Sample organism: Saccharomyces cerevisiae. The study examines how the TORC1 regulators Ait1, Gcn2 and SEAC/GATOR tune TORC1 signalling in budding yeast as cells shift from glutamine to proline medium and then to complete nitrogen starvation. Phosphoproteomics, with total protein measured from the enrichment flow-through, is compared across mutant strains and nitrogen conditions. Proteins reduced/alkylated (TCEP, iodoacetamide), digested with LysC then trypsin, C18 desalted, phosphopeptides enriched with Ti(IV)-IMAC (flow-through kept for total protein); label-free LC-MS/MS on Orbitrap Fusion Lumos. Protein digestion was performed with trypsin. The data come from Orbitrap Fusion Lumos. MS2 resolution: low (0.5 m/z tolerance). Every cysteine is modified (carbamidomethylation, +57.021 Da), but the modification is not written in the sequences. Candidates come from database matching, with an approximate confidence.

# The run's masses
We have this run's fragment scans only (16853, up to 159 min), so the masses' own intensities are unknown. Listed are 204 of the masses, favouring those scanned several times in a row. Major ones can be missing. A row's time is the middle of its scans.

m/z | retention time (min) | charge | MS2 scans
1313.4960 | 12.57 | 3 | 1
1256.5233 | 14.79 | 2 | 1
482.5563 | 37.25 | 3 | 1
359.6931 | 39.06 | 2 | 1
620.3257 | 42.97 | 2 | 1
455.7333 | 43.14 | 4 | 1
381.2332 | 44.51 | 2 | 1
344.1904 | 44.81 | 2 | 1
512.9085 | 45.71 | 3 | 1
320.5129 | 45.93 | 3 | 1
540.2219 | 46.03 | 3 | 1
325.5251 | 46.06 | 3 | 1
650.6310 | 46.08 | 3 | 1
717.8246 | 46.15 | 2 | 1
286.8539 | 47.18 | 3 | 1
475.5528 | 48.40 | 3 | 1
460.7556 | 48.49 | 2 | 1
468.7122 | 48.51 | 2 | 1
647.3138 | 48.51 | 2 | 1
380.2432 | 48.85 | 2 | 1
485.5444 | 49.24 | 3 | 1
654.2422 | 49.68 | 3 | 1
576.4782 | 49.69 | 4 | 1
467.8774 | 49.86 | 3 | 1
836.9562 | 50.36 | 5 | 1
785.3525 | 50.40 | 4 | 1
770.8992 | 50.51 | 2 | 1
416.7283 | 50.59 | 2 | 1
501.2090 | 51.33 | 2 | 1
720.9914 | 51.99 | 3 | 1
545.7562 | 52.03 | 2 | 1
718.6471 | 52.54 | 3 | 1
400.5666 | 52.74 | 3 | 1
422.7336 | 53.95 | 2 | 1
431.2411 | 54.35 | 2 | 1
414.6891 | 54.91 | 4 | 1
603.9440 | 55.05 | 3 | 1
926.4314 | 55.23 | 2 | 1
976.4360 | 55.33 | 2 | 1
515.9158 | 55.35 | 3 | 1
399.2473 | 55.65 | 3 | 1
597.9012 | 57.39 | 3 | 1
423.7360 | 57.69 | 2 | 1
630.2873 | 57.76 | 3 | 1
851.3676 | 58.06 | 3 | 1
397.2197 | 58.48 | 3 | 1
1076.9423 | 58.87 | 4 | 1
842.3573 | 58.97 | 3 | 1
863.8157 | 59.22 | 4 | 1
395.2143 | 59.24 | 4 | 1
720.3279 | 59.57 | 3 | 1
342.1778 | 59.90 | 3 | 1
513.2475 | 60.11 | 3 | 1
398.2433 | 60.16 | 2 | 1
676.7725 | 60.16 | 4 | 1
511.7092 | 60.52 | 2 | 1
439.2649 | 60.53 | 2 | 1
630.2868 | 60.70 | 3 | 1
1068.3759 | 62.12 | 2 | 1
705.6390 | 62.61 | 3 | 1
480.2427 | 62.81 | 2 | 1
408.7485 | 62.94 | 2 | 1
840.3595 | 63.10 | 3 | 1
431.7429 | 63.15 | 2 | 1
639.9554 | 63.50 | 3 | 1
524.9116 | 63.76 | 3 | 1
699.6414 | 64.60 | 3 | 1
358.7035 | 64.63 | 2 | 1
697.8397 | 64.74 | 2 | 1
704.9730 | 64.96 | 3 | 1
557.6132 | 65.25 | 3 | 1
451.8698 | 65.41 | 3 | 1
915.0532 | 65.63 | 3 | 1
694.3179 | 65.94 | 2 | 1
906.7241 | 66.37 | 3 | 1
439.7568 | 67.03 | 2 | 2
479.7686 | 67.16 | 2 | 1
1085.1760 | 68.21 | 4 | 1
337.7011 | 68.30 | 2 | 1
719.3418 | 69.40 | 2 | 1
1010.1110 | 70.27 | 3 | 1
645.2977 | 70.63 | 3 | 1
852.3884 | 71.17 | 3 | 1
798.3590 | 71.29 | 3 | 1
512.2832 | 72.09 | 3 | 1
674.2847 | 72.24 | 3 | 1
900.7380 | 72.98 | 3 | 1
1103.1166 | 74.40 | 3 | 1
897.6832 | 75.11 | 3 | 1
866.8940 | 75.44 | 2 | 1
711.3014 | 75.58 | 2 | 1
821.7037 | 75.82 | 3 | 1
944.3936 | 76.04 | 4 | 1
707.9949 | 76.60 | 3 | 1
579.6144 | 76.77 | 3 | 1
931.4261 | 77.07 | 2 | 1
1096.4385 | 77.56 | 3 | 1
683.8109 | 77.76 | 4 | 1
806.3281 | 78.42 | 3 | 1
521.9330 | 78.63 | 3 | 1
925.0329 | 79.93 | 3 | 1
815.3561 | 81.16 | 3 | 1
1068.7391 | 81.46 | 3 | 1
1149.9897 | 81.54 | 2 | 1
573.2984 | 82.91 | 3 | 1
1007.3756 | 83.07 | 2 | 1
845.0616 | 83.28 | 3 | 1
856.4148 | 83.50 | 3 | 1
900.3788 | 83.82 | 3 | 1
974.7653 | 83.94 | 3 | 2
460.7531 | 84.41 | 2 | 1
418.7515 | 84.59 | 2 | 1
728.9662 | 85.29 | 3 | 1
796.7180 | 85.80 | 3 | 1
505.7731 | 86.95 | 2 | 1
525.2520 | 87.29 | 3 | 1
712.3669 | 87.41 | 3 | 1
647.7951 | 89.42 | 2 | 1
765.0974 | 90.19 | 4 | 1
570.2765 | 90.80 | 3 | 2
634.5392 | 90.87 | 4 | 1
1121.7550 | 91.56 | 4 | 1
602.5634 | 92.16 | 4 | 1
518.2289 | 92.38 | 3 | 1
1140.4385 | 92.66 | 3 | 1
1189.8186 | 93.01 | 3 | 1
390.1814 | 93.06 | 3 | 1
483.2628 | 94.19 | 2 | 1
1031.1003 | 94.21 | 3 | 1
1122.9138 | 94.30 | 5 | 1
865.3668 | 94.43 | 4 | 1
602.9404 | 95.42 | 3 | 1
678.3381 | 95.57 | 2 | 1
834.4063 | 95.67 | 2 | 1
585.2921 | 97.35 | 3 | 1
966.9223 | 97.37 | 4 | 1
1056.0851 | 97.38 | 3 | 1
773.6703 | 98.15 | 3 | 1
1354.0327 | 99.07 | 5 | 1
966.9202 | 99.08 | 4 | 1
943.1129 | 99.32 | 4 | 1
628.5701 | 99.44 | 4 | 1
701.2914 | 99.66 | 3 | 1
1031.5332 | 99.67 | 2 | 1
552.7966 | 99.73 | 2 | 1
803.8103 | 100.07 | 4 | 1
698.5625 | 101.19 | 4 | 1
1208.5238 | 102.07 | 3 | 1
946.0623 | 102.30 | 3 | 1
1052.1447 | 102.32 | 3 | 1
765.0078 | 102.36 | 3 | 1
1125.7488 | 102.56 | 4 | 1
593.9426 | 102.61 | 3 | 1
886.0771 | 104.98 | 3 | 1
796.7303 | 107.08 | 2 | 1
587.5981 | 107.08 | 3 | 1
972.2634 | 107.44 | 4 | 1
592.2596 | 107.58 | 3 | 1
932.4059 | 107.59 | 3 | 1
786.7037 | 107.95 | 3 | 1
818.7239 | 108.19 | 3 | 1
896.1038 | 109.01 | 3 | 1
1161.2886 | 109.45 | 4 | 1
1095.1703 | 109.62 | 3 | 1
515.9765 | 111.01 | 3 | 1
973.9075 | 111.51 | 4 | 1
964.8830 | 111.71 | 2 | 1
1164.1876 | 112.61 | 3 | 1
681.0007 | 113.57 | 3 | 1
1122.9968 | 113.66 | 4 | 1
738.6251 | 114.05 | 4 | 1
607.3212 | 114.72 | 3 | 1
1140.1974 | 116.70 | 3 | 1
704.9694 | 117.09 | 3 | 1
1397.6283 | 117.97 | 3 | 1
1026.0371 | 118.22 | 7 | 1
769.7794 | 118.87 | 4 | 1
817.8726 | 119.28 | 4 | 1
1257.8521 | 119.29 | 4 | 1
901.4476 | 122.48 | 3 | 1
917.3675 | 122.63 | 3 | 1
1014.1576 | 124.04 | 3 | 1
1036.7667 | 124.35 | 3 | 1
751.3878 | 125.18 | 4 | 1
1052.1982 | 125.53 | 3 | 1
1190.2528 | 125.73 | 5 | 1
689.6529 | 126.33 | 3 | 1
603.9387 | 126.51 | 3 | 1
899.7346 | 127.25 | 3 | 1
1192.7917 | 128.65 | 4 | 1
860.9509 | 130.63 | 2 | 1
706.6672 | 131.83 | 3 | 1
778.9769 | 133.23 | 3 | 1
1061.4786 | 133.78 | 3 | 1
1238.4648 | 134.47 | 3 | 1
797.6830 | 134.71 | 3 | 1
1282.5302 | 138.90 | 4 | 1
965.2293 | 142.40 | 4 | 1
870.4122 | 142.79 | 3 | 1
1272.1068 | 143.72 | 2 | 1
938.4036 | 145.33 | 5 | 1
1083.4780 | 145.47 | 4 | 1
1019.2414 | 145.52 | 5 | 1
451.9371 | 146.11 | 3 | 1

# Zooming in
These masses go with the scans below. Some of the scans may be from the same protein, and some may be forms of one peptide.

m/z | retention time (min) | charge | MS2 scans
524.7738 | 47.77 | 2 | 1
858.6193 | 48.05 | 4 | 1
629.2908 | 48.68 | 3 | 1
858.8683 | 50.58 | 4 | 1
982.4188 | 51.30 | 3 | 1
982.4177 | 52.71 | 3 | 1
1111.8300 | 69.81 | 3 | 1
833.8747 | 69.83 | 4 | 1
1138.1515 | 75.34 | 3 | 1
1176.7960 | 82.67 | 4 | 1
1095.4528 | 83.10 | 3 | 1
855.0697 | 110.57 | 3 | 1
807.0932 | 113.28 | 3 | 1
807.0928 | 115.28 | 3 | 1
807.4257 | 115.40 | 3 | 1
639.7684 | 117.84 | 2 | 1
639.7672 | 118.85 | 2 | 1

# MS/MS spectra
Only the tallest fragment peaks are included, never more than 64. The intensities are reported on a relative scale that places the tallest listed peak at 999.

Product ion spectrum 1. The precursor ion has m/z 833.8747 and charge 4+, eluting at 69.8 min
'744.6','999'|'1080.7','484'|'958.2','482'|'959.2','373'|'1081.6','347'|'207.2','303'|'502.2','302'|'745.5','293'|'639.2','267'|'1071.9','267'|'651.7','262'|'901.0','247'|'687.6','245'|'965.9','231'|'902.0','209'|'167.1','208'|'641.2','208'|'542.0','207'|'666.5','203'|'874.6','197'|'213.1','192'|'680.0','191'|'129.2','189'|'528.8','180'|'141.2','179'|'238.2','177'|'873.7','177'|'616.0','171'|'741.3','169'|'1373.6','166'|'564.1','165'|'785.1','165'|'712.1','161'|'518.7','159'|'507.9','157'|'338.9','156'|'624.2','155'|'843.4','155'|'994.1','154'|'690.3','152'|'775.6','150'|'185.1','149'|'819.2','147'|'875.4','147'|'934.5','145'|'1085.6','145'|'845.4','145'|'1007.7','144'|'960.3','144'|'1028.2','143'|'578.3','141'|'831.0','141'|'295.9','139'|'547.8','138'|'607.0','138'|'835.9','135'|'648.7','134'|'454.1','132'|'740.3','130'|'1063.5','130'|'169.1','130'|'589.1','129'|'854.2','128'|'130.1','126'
Peptide call: KQQHRPVPATSAGEPTDETEPES[Phospho]DTEVETS (about even, 45%) / KQQHRPVPATSAGEPTDETEPESDT[Phospho]EVETS (less likely, 30%) / KQQHRPVPATSAGEPTDET[Phospho]EPESDTEVETS (less likely, 10%)
From: G1-specific transcriptional repressor WHI5 (WHI5, Q12416), if the peptide is right
Interpreted peaks for the first candidate: 129.2 b2(2+), 207.2 y2, 564.1 y5, 616.0 b11(2+), 651.7 b12(2+), 680.0 b13(2+), 744.6 b14(2+), 775.6 b6, 843.4 b16(2+), 874.6 b7, 901.0 b17(2+), 965.9 b18(2+), 1080.7 b20(2+)

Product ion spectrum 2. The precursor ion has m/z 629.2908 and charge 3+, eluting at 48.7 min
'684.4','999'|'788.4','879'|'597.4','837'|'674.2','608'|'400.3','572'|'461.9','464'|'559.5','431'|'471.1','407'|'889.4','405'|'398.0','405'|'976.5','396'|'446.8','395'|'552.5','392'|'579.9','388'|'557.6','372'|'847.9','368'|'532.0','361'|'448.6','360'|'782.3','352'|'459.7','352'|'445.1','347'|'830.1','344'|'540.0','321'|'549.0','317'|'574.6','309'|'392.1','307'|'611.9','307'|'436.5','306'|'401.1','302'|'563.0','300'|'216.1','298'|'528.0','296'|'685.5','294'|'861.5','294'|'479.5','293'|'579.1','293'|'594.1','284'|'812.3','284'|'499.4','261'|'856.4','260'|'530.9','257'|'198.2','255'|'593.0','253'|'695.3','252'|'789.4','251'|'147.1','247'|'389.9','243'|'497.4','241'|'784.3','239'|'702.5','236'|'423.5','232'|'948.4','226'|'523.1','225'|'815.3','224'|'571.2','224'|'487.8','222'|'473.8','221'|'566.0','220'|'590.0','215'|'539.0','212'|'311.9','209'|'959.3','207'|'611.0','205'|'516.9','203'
Peptide call: SRTTIDNTSQSGAS[Phospho]PQR (almost certain, 99%)
From: KH domain-containing protein YLL032C (YLL032C, Q07834)
Interpreted peaks: 216.1 a2, 400.3 y3, 445.1 b8(2+), 499.4 y9(2+), 559.5 b5, 674.2 b6, 684.4 y7-H3PO4, 685.5 y7-H3PO4 iso1, 695.3 y6, 782.3 y7, 788.4 b7, 789.4 b7 iso1, 856.4 b16(2+), 889.4 b8, 976.5 b9

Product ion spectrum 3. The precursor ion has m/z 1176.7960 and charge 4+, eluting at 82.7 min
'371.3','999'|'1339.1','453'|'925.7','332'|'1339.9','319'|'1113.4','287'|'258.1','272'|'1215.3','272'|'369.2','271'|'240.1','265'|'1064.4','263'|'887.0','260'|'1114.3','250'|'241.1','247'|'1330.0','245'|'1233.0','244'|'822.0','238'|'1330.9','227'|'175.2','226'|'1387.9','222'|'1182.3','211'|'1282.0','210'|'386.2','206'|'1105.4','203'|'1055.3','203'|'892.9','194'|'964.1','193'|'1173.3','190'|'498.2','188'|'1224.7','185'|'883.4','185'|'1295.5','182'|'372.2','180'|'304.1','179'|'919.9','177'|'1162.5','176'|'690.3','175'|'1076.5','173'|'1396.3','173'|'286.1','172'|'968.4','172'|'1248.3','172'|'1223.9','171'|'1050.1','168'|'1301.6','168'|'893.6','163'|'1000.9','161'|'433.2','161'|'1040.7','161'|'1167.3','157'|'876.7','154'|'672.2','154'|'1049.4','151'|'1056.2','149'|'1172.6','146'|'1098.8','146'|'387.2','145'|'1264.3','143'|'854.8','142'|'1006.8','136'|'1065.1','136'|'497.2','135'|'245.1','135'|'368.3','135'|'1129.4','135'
Peptide call: TSDEQEQEQEQEQVQNPDTHVNNEHQQRPGPTTLLST[Phospho]PVR (less likely, 35%) / TSDEQEQEQEQEQVQNPDTHVNNEHQQRPGPT[Phospho]TLLSTPVR (less likely, 25%) / TSDEQEQEQEQEQVQNPDTHVNNEHQQRPGPTT[Phospho]LLSTPVR (less likely, 15%) / TSDEQEQEQEQEQVQNPDTHVNNEHQQRPGPTTLLS[Phospho]TPVR (less likely, 15%)
From: G1-specific transcriptional repressor WHI5 (WHI5, Q12416)
Interpreted peaks for the first candidate: 175.2 y1, 286.1 b3-H2O, 304.1 b3, 371.3 y3, 372.2 y3 iso1, 433.2 b4, 672.2 b6-H2O, 690.3 b6, 925.7 y24(3+), 1172.6 precursor-H2O(4+), 1182.3 y21-H3PO4(2+) or b20-H2O(2+), 1282.0 y22(2+), 1301.6 y12-NH3, 1339.1 y23(2+) or y34(3+), 1387.9 y24(2+)

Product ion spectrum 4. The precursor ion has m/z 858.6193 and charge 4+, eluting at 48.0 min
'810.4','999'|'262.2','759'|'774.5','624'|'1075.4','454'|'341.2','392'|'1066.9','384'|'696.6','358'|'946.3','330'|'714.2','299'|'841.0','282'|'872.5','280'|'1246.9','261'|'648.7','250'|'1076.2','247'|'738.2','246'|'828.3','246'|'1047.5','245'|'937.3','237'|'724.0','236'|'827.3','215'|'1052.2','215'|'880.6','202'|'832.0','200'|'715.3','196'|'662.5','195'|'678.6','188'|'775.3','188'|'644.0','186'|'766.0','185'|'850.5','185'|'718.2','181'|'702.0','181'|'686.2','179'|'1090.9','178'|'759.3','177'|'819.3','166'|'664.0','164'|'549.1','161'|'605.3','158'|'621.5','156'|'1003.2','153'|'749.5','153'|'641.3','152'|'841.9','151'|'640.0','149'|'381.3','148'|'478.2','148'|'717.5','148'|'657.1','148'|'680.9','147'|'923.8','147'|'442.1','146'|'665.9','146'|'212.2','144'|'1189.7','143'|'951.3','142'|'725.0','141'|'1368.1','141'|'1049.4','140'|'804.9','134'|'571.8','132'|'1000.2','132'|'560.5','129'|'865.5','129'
Peptide call: YHQNNGIINNDGSNNNDNNNSNNNNREDSR (highly likely, 90%)
From: Meiotic activator RIM4 (RIM4, P38741)
Interpreted peaks: 262.2 y2, 662.5 y5, 714.2 b6, 759.3 y6-NH3, 774.5 y13(2+), 810.4 b7-NH3, 827.3 b7, 828.3 b15(2+), 832.0 y14(2+), 946.3 y16(2+), 1000.2 b18(2+), 1003.2 y17(2+), 1075.4 y19(2+), 1189.7 y21(2+), 1246.9 y22(2+)

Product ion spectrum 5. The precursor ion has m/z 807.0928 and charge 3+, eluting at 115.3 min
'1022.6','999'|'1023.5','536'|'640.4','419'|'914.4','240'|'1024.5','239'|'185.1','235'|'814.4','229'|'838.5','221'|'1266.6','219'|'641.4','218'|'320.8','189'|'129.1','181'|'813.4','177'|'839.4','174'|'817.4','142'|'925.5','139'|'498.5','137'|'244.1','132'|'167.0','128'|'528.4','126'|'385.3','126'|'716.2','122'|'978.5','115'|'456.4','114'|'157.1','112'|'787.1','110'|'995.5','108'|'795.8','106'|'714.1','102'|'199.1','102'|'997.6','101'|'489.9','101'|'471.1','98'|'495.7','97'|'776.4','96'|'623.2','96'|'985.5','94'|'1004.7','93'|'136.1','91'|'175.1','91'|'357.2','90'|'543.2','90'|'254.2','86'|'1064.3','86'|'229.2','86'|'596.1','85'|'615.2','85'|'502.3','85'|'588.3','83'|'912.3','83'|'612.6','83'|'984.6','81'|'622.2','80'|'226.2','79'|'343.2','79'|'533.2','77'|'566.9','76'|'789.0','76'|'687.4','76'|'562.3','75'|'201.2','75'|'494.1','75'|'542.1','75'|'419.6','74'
Peptide call: RYS[Phospho]LNVVTSPSIPSPTPSAPIR (highly likely, 95%) / RY[Phospho]SLNVVTSPSIPSPTPSAPIR (less likely, 5%)
From: GTP-binding protein YPT11 (YPT11, P48559)
Interpreted peaks for the first candidate: 129.1 a1, 136.1 immonium Y, 157.1 y1-H2O, 175.1 y1, 244.1 b3(2+), 320.8 y6(2+), 385.3 y3, 419.6 y8(2+), 456.4 y4, 502.3 b4-H3PO4, 543.2 y5, 640.4 y6, 641.4 y6 iso1, 813.4 b6, 814.4 b7-H3PO4, 838.5 y8, 912.3 b7, 925.5 y9, 985.5 a8, 995.5 b8-H2O, 1022.6 y10, 1023.5 y10 iso1, 1266.6 b11-H2O

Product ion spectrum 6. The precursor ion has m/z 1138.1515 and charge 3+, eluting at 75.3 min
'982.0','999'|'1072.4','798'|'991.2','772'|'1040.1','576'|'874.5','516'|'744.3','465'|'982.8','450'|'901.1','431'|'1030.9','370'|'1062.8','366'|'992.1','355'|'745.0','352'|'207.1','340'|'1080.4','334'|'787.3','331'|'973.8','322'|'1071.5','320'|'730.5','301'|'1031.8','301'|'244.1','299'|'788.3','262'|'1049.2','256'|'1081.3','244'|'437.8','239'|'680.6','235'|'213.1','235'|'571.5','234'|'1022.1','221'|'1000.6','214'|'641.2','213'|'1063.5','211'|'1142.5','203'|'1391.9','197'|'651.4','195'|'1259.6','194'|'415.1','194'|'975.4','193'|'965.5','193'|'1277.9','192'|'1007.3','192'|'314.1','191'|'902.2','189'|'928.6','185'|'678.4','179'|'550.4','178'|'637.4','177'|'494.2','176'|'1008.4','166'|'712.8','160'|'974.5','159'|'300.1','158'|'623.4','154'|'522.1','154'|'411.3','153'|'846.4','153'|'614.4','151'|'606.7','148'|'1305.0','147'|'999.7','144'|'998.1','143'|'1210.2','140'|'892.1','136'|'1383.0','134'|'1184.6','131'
Peptide call: KQQHRPVPATSAGEPTDETEPES[Phospho]DT[Phospho]EVETS (less likely, 30%) / KQQHRPVPATSAGEPTDET[Phospho]EPESDT[Phospho]EVETS (less likely, 20%) / KQQHRPVPATSAGEPTDET[Phospho]EPES[Phospho]DTEVETS (less likely, 20%)
From: G1-specific transcriptional repressor WHI5 (WHI5, Q12416), if the peptide is right
Interpreted peaks for the first candidate: 207.1 y2, 437.8 b7(2+), 522.1 b9(2+) or b4, 651.4 b12(2+), 678.4 b5, 744.3 b14(2+), 874.5 b7, 892.1 b17-H2O(2+), 901.1 b17(2+), 965.5 b18(2+), 1071.5 b20-H2O(2+), 1080.4 b20(2+), 1184.6 b22-H2O(2+)

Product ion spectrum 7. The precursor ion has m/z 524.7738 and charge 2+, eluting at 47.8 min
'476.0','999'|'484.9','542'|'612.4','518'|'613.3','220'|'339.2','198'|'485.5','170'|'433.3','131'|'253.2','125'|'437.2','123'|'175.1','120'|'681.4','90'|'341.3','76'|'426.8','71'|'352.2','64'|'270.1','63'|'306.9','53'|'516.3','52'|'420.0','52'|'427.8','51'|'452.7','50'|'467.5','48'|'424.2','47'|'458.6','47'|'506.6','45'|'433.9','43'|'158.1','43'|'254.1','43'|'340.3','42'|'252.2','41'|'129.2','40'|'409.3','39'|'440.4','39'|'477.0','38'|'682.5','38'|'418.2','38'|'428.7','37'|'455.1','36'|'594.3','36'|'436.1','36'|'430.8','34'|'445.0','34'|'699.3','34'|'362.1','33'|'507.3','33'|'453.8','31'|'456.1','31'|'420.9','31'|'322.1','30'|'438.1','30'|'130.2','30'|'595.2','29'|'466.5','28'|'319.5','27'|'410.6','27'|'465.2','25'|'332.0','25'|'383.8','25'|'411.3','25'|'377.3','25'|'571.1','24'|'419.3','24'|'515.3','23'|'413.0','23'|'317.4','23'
Peptide call: LRS[Phospho]PPTAAR (highly likely, 90%)
From: G1-specific transcriptional repressor WHI5 (WHI5, Q12416)
Interpreted peaks: 175.1 y1, 252.2 b2-H2O, 253.2 b2-NH3, 270.1 b2, 317.4 y3, 339.2 b3-H3PO4, 409.3 a3, 418.2 y4, 437.2 b3, 438.1 b3 iso1, 476.0 precursor-H3PO4(2+), 515.3 y5, 612.4 y6, 681.4 y7-H3PO4, 682.5 y7-H3PO4 iso1

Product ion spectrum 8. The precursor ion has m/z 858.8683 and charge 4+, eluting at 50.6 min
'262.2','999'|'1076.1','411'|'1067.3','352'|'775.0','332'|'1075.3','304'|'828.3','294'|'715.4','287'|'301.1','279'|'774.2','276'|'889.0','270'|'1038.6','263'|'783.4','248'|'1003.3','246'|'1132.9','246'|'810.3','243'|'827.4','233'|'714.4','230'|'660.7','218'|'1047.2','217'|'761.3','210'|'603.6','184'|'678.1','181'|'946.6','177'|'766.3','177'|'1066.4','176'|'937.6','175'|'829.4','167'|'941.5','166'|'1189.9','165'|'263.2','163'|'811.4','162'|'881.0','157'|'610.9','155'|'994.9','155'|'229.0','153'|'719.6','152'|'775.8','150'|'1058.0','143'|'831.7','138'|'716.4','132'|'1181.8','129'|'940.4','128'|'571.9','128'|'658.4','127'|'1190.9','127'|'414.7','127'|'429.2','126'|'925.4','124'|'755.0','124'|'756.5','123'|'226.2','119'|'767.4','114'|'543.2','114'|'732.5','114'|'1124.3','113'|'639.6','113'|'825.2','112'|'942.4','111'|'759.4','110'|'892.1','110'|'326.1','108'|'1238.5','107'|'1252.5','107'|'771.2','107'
Peptide call: YHQNNGIINNDGSNN[Deamidated]NDNNNSNNNNREDSR (less likely, 20%) / YHQNN[Deamidated]GIINNDGSNNNDNNNSNNNNREDSR (less likely, 15%) / YHQNNGIINNDGSNNN[Deamidated]DNNNSNNNNREDSR (less likely, 15%) / YHQNNGIINNDGSNNNDNNNSNNN[Deamidated]NREDSR (less likely, 10%)
From: Meiotic activator RIM4 (RIM4, P38741), if the peptide is right
Interpreted peaks for the first candidate: 262.2 y2, 301.1 b2, 429.2 b3, 543.2 b4, 714.4 b6 or b13(2+), 759.4 y6-NH3, 827.4 b7, 889.0 y15(2+), 940.4 b8, 946.6 y16(2+), 1003.3 y17(2+), 1047.2 y18(2+), 1075.3 y19(2+), 1132.9 y20(2+), 1189.9 y21(2+)

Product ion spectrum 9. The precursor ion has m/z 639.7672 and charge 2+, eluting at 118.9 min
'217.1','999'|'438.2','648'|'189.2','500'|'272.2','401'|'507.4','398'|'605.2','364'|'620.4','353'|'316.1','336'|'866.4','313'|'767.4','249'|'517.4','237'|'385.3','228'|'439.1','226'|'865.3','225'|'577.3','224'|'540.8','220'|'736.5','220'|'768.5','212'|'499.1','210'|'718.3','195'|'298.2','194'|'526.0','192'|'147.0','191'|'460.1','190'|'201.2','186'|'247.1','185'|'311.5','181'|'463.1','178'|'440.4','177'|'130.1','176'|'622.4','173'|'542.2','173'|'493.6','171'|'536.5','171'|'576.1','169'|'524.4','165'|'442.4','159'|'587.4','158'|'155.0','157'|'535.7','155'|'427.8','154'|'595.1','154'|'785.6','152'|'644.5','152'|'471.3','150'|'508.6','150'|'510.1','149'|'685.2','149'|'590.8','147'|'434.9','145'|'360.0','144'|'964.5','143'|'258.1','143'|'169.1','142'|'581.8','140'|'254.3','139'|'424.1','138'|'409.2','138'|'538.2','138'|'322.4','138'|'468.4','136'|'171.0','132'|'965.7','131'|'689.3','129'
Peptide call: SEVFLS[Phospho]PS[Phospho]PR (almost certain, 99%)
From: G1-specific transcriptional repressor WHI5 (WHI5, Q12416)
Interpreted peaks: 189.2 a2, 217.1 b2, 272.2 y2, 298.2 b3-H2O, 316.1 b3, 438.2 y4-H3PO4, 463.1 b4, 576.1 b5, 590.8 precursor-H3PO4(2+), 605.2 y5-H3PO4, 685.2 y5-H2O, 718.3 y6-H3PO4, 865.3 y7-H3PO4, 964.5 y8-H3PO4

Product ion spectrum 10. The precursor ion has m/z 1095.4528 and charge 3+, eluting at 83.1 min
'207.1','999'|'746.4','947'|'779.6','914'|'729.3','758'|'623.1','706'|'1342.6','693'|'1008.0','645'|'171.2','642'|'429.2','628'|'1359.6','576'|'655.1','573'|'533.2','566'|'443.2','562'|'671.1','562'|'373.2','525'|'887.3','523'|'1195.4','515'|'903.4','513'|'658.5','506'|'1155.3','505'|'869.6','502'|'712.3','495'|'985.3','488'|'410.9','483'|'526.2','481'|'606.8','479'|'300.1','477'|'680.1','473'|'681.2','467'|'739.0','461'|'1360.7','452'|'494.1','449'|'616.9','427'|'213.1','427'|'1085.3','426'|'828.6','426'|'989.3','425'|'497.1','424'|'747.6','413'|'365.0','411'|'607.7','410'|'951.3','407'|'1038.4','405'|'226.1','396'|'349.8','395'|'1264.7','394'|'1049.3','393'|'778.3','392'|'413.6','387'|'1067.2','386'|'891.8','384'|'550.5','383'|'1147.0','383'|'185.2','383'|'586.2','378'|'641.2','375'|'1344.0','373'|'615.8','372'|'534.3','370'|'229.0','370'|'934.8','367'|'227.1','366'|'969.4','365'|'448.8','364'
Peptide call: QQHRPVPATSAGEPTDETEPES[Phospho]DT[Phospho]EVETS (less likely, 35%) / QQHRPVPATSAGEPTDET[Phospho]EPES[Phospho]DTEVETS (less likely, 15%) / QQHRPVPATSAGEPTDET[Phospho]EPESDT[Phospho]EVETS (less likely, 5%) / QQHRPVPATSAGEPTDETEPES[Phospho]DTEVET[Phospho]S (less likely, 5%)
From: G1-specific transcriptional repressor WHI5 (WHI5, Q12416), if the peptide is right
Interpreted peaks for the first candidate: 207.1 y2, 229.0 a2, 615.8 b12(2+), 729.3 b14(2+) or b6-NH3, 746.4 b6, 779.6 b15(2+), 1359.6 b13, 1360.7 b13 iso1

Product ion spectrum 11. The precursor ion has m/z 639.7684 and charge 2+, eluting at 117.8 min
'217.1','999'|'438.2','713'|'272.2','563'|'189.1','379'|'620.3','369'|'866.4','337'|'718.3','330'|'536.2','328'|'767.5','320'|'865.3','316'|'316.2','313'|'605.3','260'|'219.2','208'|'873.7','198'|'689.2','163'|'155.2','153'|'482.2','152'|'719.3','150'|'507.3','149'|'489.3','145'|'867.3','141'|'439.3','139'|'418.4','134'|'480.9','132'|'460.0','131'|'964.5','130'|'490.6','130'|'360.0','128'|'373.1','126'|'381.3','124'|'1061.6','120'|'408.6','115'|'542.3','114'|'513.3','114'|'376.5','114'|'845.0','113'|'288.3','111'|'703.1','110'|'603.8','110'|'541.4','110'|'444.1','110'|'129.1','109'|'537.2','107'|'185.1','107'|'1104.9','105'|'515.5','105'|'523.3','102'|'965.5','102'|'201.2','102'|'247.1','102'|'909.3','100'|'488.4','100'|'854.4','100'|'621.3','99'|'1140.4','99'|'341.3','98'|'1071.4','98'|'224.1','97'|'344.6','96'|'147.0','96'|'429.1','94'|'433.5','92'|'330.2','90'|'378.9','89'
Same precursor as scan 9. Shared peaks include that scan's b2, b3 and y2.
Peptide call: SEVFLS[Phospho]PS[Phospho]PR (almost certain, 99%)
From: G1-specific transcriptional repressor WHI5 (WHI5, Q12416)
Interpreted peaks: 189.1 a2, 217.1 b2, 272.2 y2, 288.3 a3, 316.2 b3, 341.3 y3-H3PO4, 438.2 y4-H3PO4, 536.2 y4, 537.2 y4 iso1, 605.3 y5-H3PO4, 718.3 y6-H3PO4, 719.3 y6-H3PO4 iso1, 865.3 y7-H3PO4, 909.3 b8-H3PO4, 964.5 y8-H3PO4, 965.5 y8-H3PO4 iso1

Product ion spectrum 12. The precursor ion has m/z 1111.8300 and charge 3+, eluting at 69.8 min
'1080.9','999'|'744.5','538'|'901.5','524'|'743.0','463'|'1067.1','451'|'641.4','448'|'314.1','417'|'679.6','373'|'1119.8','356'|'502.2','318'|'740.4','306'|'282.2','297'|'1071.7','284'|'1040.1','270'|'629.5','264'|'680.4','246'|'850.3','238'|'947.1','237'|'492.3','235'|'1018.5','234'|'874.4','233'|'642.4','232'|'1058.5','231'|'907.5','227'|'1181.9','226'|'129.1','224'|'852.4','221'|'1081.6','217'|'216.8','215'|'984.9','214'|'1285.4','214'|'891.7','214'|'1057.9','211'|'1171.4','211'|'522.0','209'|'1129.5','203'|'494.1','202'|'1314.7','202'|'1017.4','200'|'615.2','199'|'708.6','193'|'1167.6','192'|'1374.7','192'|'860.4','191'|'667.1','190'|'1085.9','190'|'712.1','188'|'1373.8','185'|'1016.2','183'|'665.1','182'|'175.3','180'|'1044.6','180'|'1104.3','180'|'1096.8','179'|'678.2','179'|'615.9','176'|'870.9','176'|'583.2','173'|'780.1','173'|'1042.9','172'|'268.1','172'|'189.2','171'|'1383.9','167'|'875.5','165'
Peptide call: KQQHRPVPATSAGEPTDETEPES[Phospho]DTEVETS at M+1 (less likely, 30%) / KQQHRPVPATSAGEPTDET[Phospho]EPESDTEVETS at M+1 (less likely, 15%) / KQQHRPVPATSAGEPT[Phospho]DETEPESDTEVETS at M+1 (less likely, 15%) / KQQHRPVPATSAGEPTDETEPESDT[Phospho]EVETS at M+1 (less likely, 10%)
From: G1-specific transcriptional repressor WHI5 (WHI5, Q12416), if the peptide is right
Interpreted peaks for the first candidate: 129.1 b2(2+), 189.2 y2-H2O, 522.0 b9(2+), 665.1 y6, 679.6 b13(2+), 744.5 b14(2+), 780.1 y7, 874.4 b7, 875.5 b7 iso1, 1016.2 b19(2+), 1071.7 b20-H2O(2+), 1080.9 b20(2+), 1129.5 b21(2+)

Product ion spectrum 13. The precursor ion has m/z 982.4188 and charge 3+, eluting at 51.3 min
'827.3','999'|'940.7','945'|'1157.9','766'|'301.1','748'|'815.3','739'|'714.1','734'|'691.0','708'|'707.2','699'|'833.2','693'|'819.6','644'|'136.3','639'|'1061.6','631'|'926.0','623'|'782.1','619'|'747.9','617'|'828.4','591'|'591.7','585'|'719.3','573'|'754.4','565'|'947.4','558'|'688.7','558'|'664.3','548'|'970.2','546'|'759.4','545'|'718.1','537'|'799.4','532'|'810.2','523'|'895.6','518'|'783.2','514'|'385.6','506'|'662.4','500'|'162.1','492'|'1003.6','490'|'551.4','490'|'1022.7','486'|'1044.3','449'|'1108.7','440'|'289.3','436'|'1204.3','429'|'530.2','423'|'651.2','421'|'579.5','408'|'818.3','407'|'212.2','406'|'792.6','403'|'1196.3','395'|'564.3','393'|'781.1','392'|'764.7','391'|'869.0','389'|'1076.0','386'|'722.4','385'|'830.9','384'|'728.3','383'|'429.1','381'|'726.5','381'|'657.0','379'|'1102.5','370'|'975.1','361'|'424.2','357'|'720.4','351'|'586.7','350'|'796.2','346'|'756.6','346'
Peptide call: YHQNNGIINNDGSNNNDNNNSNNN[Deamidated]NR (about even, 55%) / YHQNNGIINNDGSNNNDNNN[Deamidated]SNNNNR (less likely, 10%) / YHQNNGIINNDGSNNNDNNNSNN[Deamidated]NNR (less likely, 10%) / YHQNNGIINNDGSNNNDNNNSNNNN[Deamidated]R (less likely, 10%)
From: Meiotic activator RIM4 (RIM4, P38741)
Interpreted peaks for the first candidate: 289.3 y2, 301.1 b2, 429.1 b3, 719.3 y6, 720.4 y6 iso1, 827.3 b7, 833.2 y7, 947.4 y8, 1003.6 y18(2+), 1061.6 y9, 1157.9 b21(2+)

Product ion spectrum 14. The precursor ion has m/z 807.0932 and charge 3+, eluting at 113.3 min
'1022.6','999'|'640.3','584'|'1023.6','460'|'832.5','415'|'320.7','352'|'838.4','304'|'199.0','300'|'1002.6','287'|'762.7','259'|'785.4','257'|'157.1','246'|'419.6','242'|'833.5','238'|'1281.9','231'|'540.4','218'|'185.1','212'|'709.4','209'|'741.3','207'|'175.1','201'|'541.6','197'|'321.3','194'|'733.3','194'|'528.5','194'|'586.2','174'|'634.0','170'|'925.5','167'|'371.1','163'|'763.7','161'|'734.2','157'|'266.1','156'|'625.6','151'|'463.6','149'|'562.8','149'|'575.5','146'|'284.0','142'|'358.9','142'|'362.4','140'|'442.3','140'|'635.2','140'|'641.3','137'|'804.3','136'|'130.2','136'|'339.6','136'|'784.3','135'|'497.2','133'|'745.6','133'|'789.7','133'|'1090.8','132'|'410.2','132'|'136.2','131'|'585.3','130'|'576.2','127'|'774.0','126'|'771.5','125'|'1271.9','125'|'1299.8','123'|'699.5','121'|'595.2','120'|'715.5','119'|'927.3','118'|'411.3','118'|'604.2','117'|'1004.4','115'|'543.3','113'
The same precursor as scan 5, but 2 min earlier. A modification may sit on another residue here, which would move the fragments between the two sites. Recurring here: that scan's y1, y5, y6, y6(2+), y8, y9 and y10.
Peptide call: RYSLNVVTS[Phospho]PSIPSPTPSAPIR (more likely than not, 70%) / RYSLNVVT[Phospho]SPSIPSPTPSAPIR (less likely, 15%) / RYSLNVVTSPS[Phospho]IPSPTPSAPIR (less likely, 10%)
From: GTP-binding protein YPT11 (YPT11, P48559)
Interpreted peaks for the first candidate: 136.2 immonium Y, 157.1 y1-H2O, 175.1 y1, 320.7 y6(2+), 543.3 y5, 640.3 y6, 641.3 y6 iso1, 699.5 b12(2+), 733.3 b6, 741.3 y7, 745.6 y15-H3PO4(2+), 832.5 b7, 833.5 b7 iso1, 838.4 y8, 925.5 y9, 1002.6 b9-H3PO4, 1022.6 y10, 1023.6 y10 iso1

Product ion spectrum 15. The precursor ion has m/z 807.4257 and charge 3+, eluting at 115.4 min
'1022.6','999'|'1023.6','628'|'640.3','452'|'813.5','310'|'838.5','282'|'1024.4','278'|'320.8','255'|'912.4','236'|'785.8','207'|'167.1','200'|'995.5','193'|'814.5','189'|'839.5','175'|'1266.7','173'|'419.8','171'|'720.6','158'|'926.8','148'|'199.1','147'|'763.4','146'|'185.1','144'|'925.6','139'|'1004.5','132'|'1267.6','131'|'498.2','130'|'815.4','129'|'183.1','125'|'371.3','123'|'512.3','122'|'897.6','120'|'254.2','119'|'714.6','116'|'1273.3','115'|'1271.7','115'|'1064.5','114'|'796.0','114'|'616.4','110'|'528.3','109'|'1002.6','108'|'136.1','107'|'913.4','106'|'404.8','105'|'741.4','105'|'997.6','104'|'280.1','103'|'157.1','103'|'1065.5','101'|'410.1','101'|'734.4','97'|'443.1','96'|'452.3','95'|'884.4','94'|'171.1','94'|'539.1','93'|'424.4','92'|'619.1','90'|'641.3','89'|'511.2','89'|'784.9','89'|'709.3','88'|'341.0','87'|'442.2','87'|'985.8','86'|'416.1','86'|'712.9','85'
Peptide call: RYS[Phospho]LNVVTSPSIPSPTPSAPIR at M+1 (highly likely, 85%)
From: GTP-binding protein YPT11 (YPT11, P48559)
Interpreted peaks: 136.1 immonium Y, 157.1 y1-H2O, 320.8 y6(2+), 371.3 y7(2+), 419.8 y8(2+), 616.4 b5-H3PO4, 640.3 y6, 641.3 y6 iso1, 741.4 y7, 813.5 b6, 838.5 y8, 839.5 y8 iso1, 912.4 b7, 913.4 b7 iso1, 925.6 y9, 995.5 b8-H2O, 1002.6 b9-H3PO4, 1004.5 y10-H2O, 1022.6 y10, 1023.6 y10 iso1

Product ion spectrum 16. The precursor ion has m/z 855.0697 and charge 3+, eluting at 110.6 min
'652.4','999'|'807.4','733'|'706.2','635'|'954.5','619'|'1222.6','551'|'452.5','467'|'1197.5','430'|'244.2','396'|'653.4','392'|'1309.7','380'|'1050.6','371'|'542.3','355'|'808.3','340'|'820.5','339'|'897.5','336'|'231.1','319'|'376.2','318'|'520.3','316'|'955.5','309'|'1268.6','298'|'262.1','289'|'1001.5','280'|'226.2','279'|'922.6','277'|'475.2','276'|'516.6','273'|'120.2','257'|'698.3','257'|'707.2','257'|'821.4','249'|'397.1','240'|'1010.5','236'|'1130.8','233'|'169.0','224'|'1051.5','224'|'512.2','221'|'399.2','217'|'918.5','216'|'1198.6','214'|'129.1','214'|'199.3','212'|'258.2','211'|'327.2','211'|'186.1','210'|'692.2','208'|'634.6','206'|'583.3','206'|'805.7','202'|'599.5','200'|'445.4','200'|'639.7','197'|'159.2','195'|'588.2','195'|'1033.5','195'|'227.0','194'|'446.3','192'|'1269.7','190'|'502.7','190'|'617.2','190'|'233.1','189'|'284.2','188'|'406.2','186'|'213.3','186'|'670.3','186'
Peptide call: LIREAS[Phospho]PATEFANEFTGENSTAK (highly likely, 90%) / LIREASPAT[Phospho]EFANEFTGENSTAK (less likely, 10%)
From: Choline-phosphate cytidylyltransferase (PCT1, P13259)
Interpreted peaks for the first candidate: 129.1 y1-H2O, 327.2 b6-H3PO4(2+), 376.2 b6(2+), 406.2 y4, 512.2 b4, 520.3 y5, 542.3 y10(2+), 583.3 b5, 599.5 y11(2+) or b11-H3PO4(2+), 652.4 b6-H3PO4, 653.4 b6-H3PO4 iso1, 692.2 b13-H3PO4(2+), 706.2 y7, 707.2 y7 iso1, 805.7 b14(2+), 807.4 y8, 808.3 y8 iso1, 820.5 b8-H3PO4, 918.5 b8, 954.5 y9, 955.5 y9 iso1, 1001.5 b9-H2O, 1050.6 b10-H3PO4, 1051.5 b10-H3PO4 iso1, 1197.5 y11, 1198.6 y11 iso1, 1268.6 y12 or b12-H3PO4

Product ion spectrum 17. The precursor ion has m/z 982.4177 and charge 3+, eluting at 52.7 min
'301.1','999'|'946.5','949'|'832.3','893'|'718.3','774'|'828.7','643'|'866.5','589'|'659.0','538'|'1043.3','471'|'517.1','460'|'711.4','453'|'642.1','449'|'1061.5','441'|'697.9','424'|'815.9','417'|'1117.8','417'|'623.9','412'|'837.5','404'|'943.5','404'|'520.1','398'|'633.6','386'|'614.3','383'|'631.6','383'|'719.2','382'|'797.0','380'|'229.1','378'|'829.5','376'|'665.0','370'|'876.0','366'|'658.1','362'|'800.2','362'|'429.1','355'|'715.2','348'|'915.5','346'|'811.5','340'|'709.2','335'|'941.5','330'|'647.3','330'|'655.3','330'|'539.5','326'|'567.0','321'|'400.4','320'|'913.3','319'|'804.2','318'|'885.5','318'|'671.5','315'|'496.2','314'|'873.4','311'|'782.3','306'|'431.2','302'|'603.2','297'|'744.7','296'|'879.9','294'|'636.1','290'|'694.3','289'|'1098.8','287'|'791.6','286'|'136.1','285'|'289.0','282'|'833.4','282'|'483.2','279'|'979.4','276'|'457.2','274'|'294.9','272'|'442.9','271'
Peptide call: YHQNN[Deamidated]GIINNDGSNNNDNNNSNNNNR (highly likely, 85%) / YHQN[Deamidated]NGIINNDGSNNNDNNNSNNNNR (less likely, 10%)
From: Meiotic activator RIM4 (RIM4, P38741)
Interpreted peaks for the first candidate: 136.1 immonium Y, 289.0 y2, 301.1 b2, 429.1 b3, 517.1 y4, 671.5 b12(2+), 715.2 b6 or b13(2+), 718.3 y6, 719.2 y6 iso1, 832.3 y7, 833.4 y7 iso1, 879.9 y16-H2O(2+), 941.5 b8, 943.5 b17(2+), 946.5 y8

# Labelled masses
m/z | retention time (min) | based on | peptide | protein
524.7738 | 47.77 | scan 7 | LRS[Phospho]PPTAAR | WHI5
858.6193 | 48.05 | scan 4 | YHQNNGIINNDGSNNNDNNNSNNNNREDSR | RIM4
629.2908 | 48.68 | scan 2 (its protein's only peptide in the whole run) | SRTTIDNTSQSGAS[Phospho]PQR | YLL032C (rests on one peptide)
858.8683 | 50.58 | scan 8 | YHQNNGIINNDGSNN[Deamidated]NDNNNSNNNNREDSR (only a guess) | RIM4, if the peptide is right
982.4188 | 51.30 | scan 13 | YHQNNGIINNDGSNNNDNNNSNNN[Deamidated]NR (site uncertain) | RIM4
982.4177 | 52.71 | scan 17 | YHQNN[Deamidated]GIINNDGSNNNDNNNSNNNNR (site uncertain) | RIM4
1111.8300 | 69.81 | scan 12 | KQQHRPVPATSAGEPTDETEPES[Phospho]DTEVETS at M+1 (only a guess) | WHI5, if the peptide is right
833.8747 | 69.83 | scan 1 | KQQHRPVPATSAGEPTDETEPES[Phospho]DTEVETS (only a guess) | WHI5, if the peptide is right
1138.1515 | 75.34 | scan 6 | KQQHRPVPATSAGEPTDETEPES[Phospho]DT[Phospho]EVETS (only a guess) | WHI5, if the peptide is right
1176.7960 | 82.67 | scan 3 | TSDEQEQEQEQEQVQNPDTHVNNEHQQRPGPTTLLST[Phospho]PVR (site uncertain) | WHI5
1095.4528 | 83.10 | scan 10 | QQHRPVPATSAGEPTDETEPES[Phospho]DT[Phospho]EVETS (only a guess) | WHI5, if the peptide is right
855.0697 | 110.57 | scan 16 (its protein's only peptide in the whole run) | LIREAS[Phospho]PATEFANEFTGENSTAK (site uncertain) | PCT1 (rests on one peptide)
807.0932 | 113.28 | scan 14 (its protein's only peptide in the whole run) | RYSLNVVTS[Phospho]PSIPSPTPSAPIR (site uncertain) | YPT11 (rests on one peptide)
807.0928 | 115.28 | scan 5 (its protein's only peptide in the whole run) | RYS[Phospho]LNVVTSPSIPSPTPSAPIR (site uncertain) | YPT11 (rests on one peptide)
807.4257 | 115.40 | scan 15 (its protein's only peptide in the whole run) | RYS[Phospho]LNVVTSPSIPSPTPSAPIR at M+1 | YPT11 (rests on one peptide)
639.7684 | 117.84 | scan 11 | SEVFLS[Phospho]PS[Phospho]PR | WHI5
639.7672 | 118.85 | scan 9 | SEVFLS[Phospho]PS[Phospho]PR | WHI5

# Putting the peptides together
- Scans 3, 7, 9 and 11: 3 peptides of G1-specific transcriptional repressor WHI5 (WHI5, Q12416). These scans cover residues 11-50 and 149-167 of its 295 residues. Scans 1, 6, 10 and 12 may belong here too.
- Scans 4, 13 and 17: 2 peptides of Meiotic activator RIM4 (RIM4, P38741). These scans cover residues 275-304 of its 713 residues. Scan 8 may belong here too.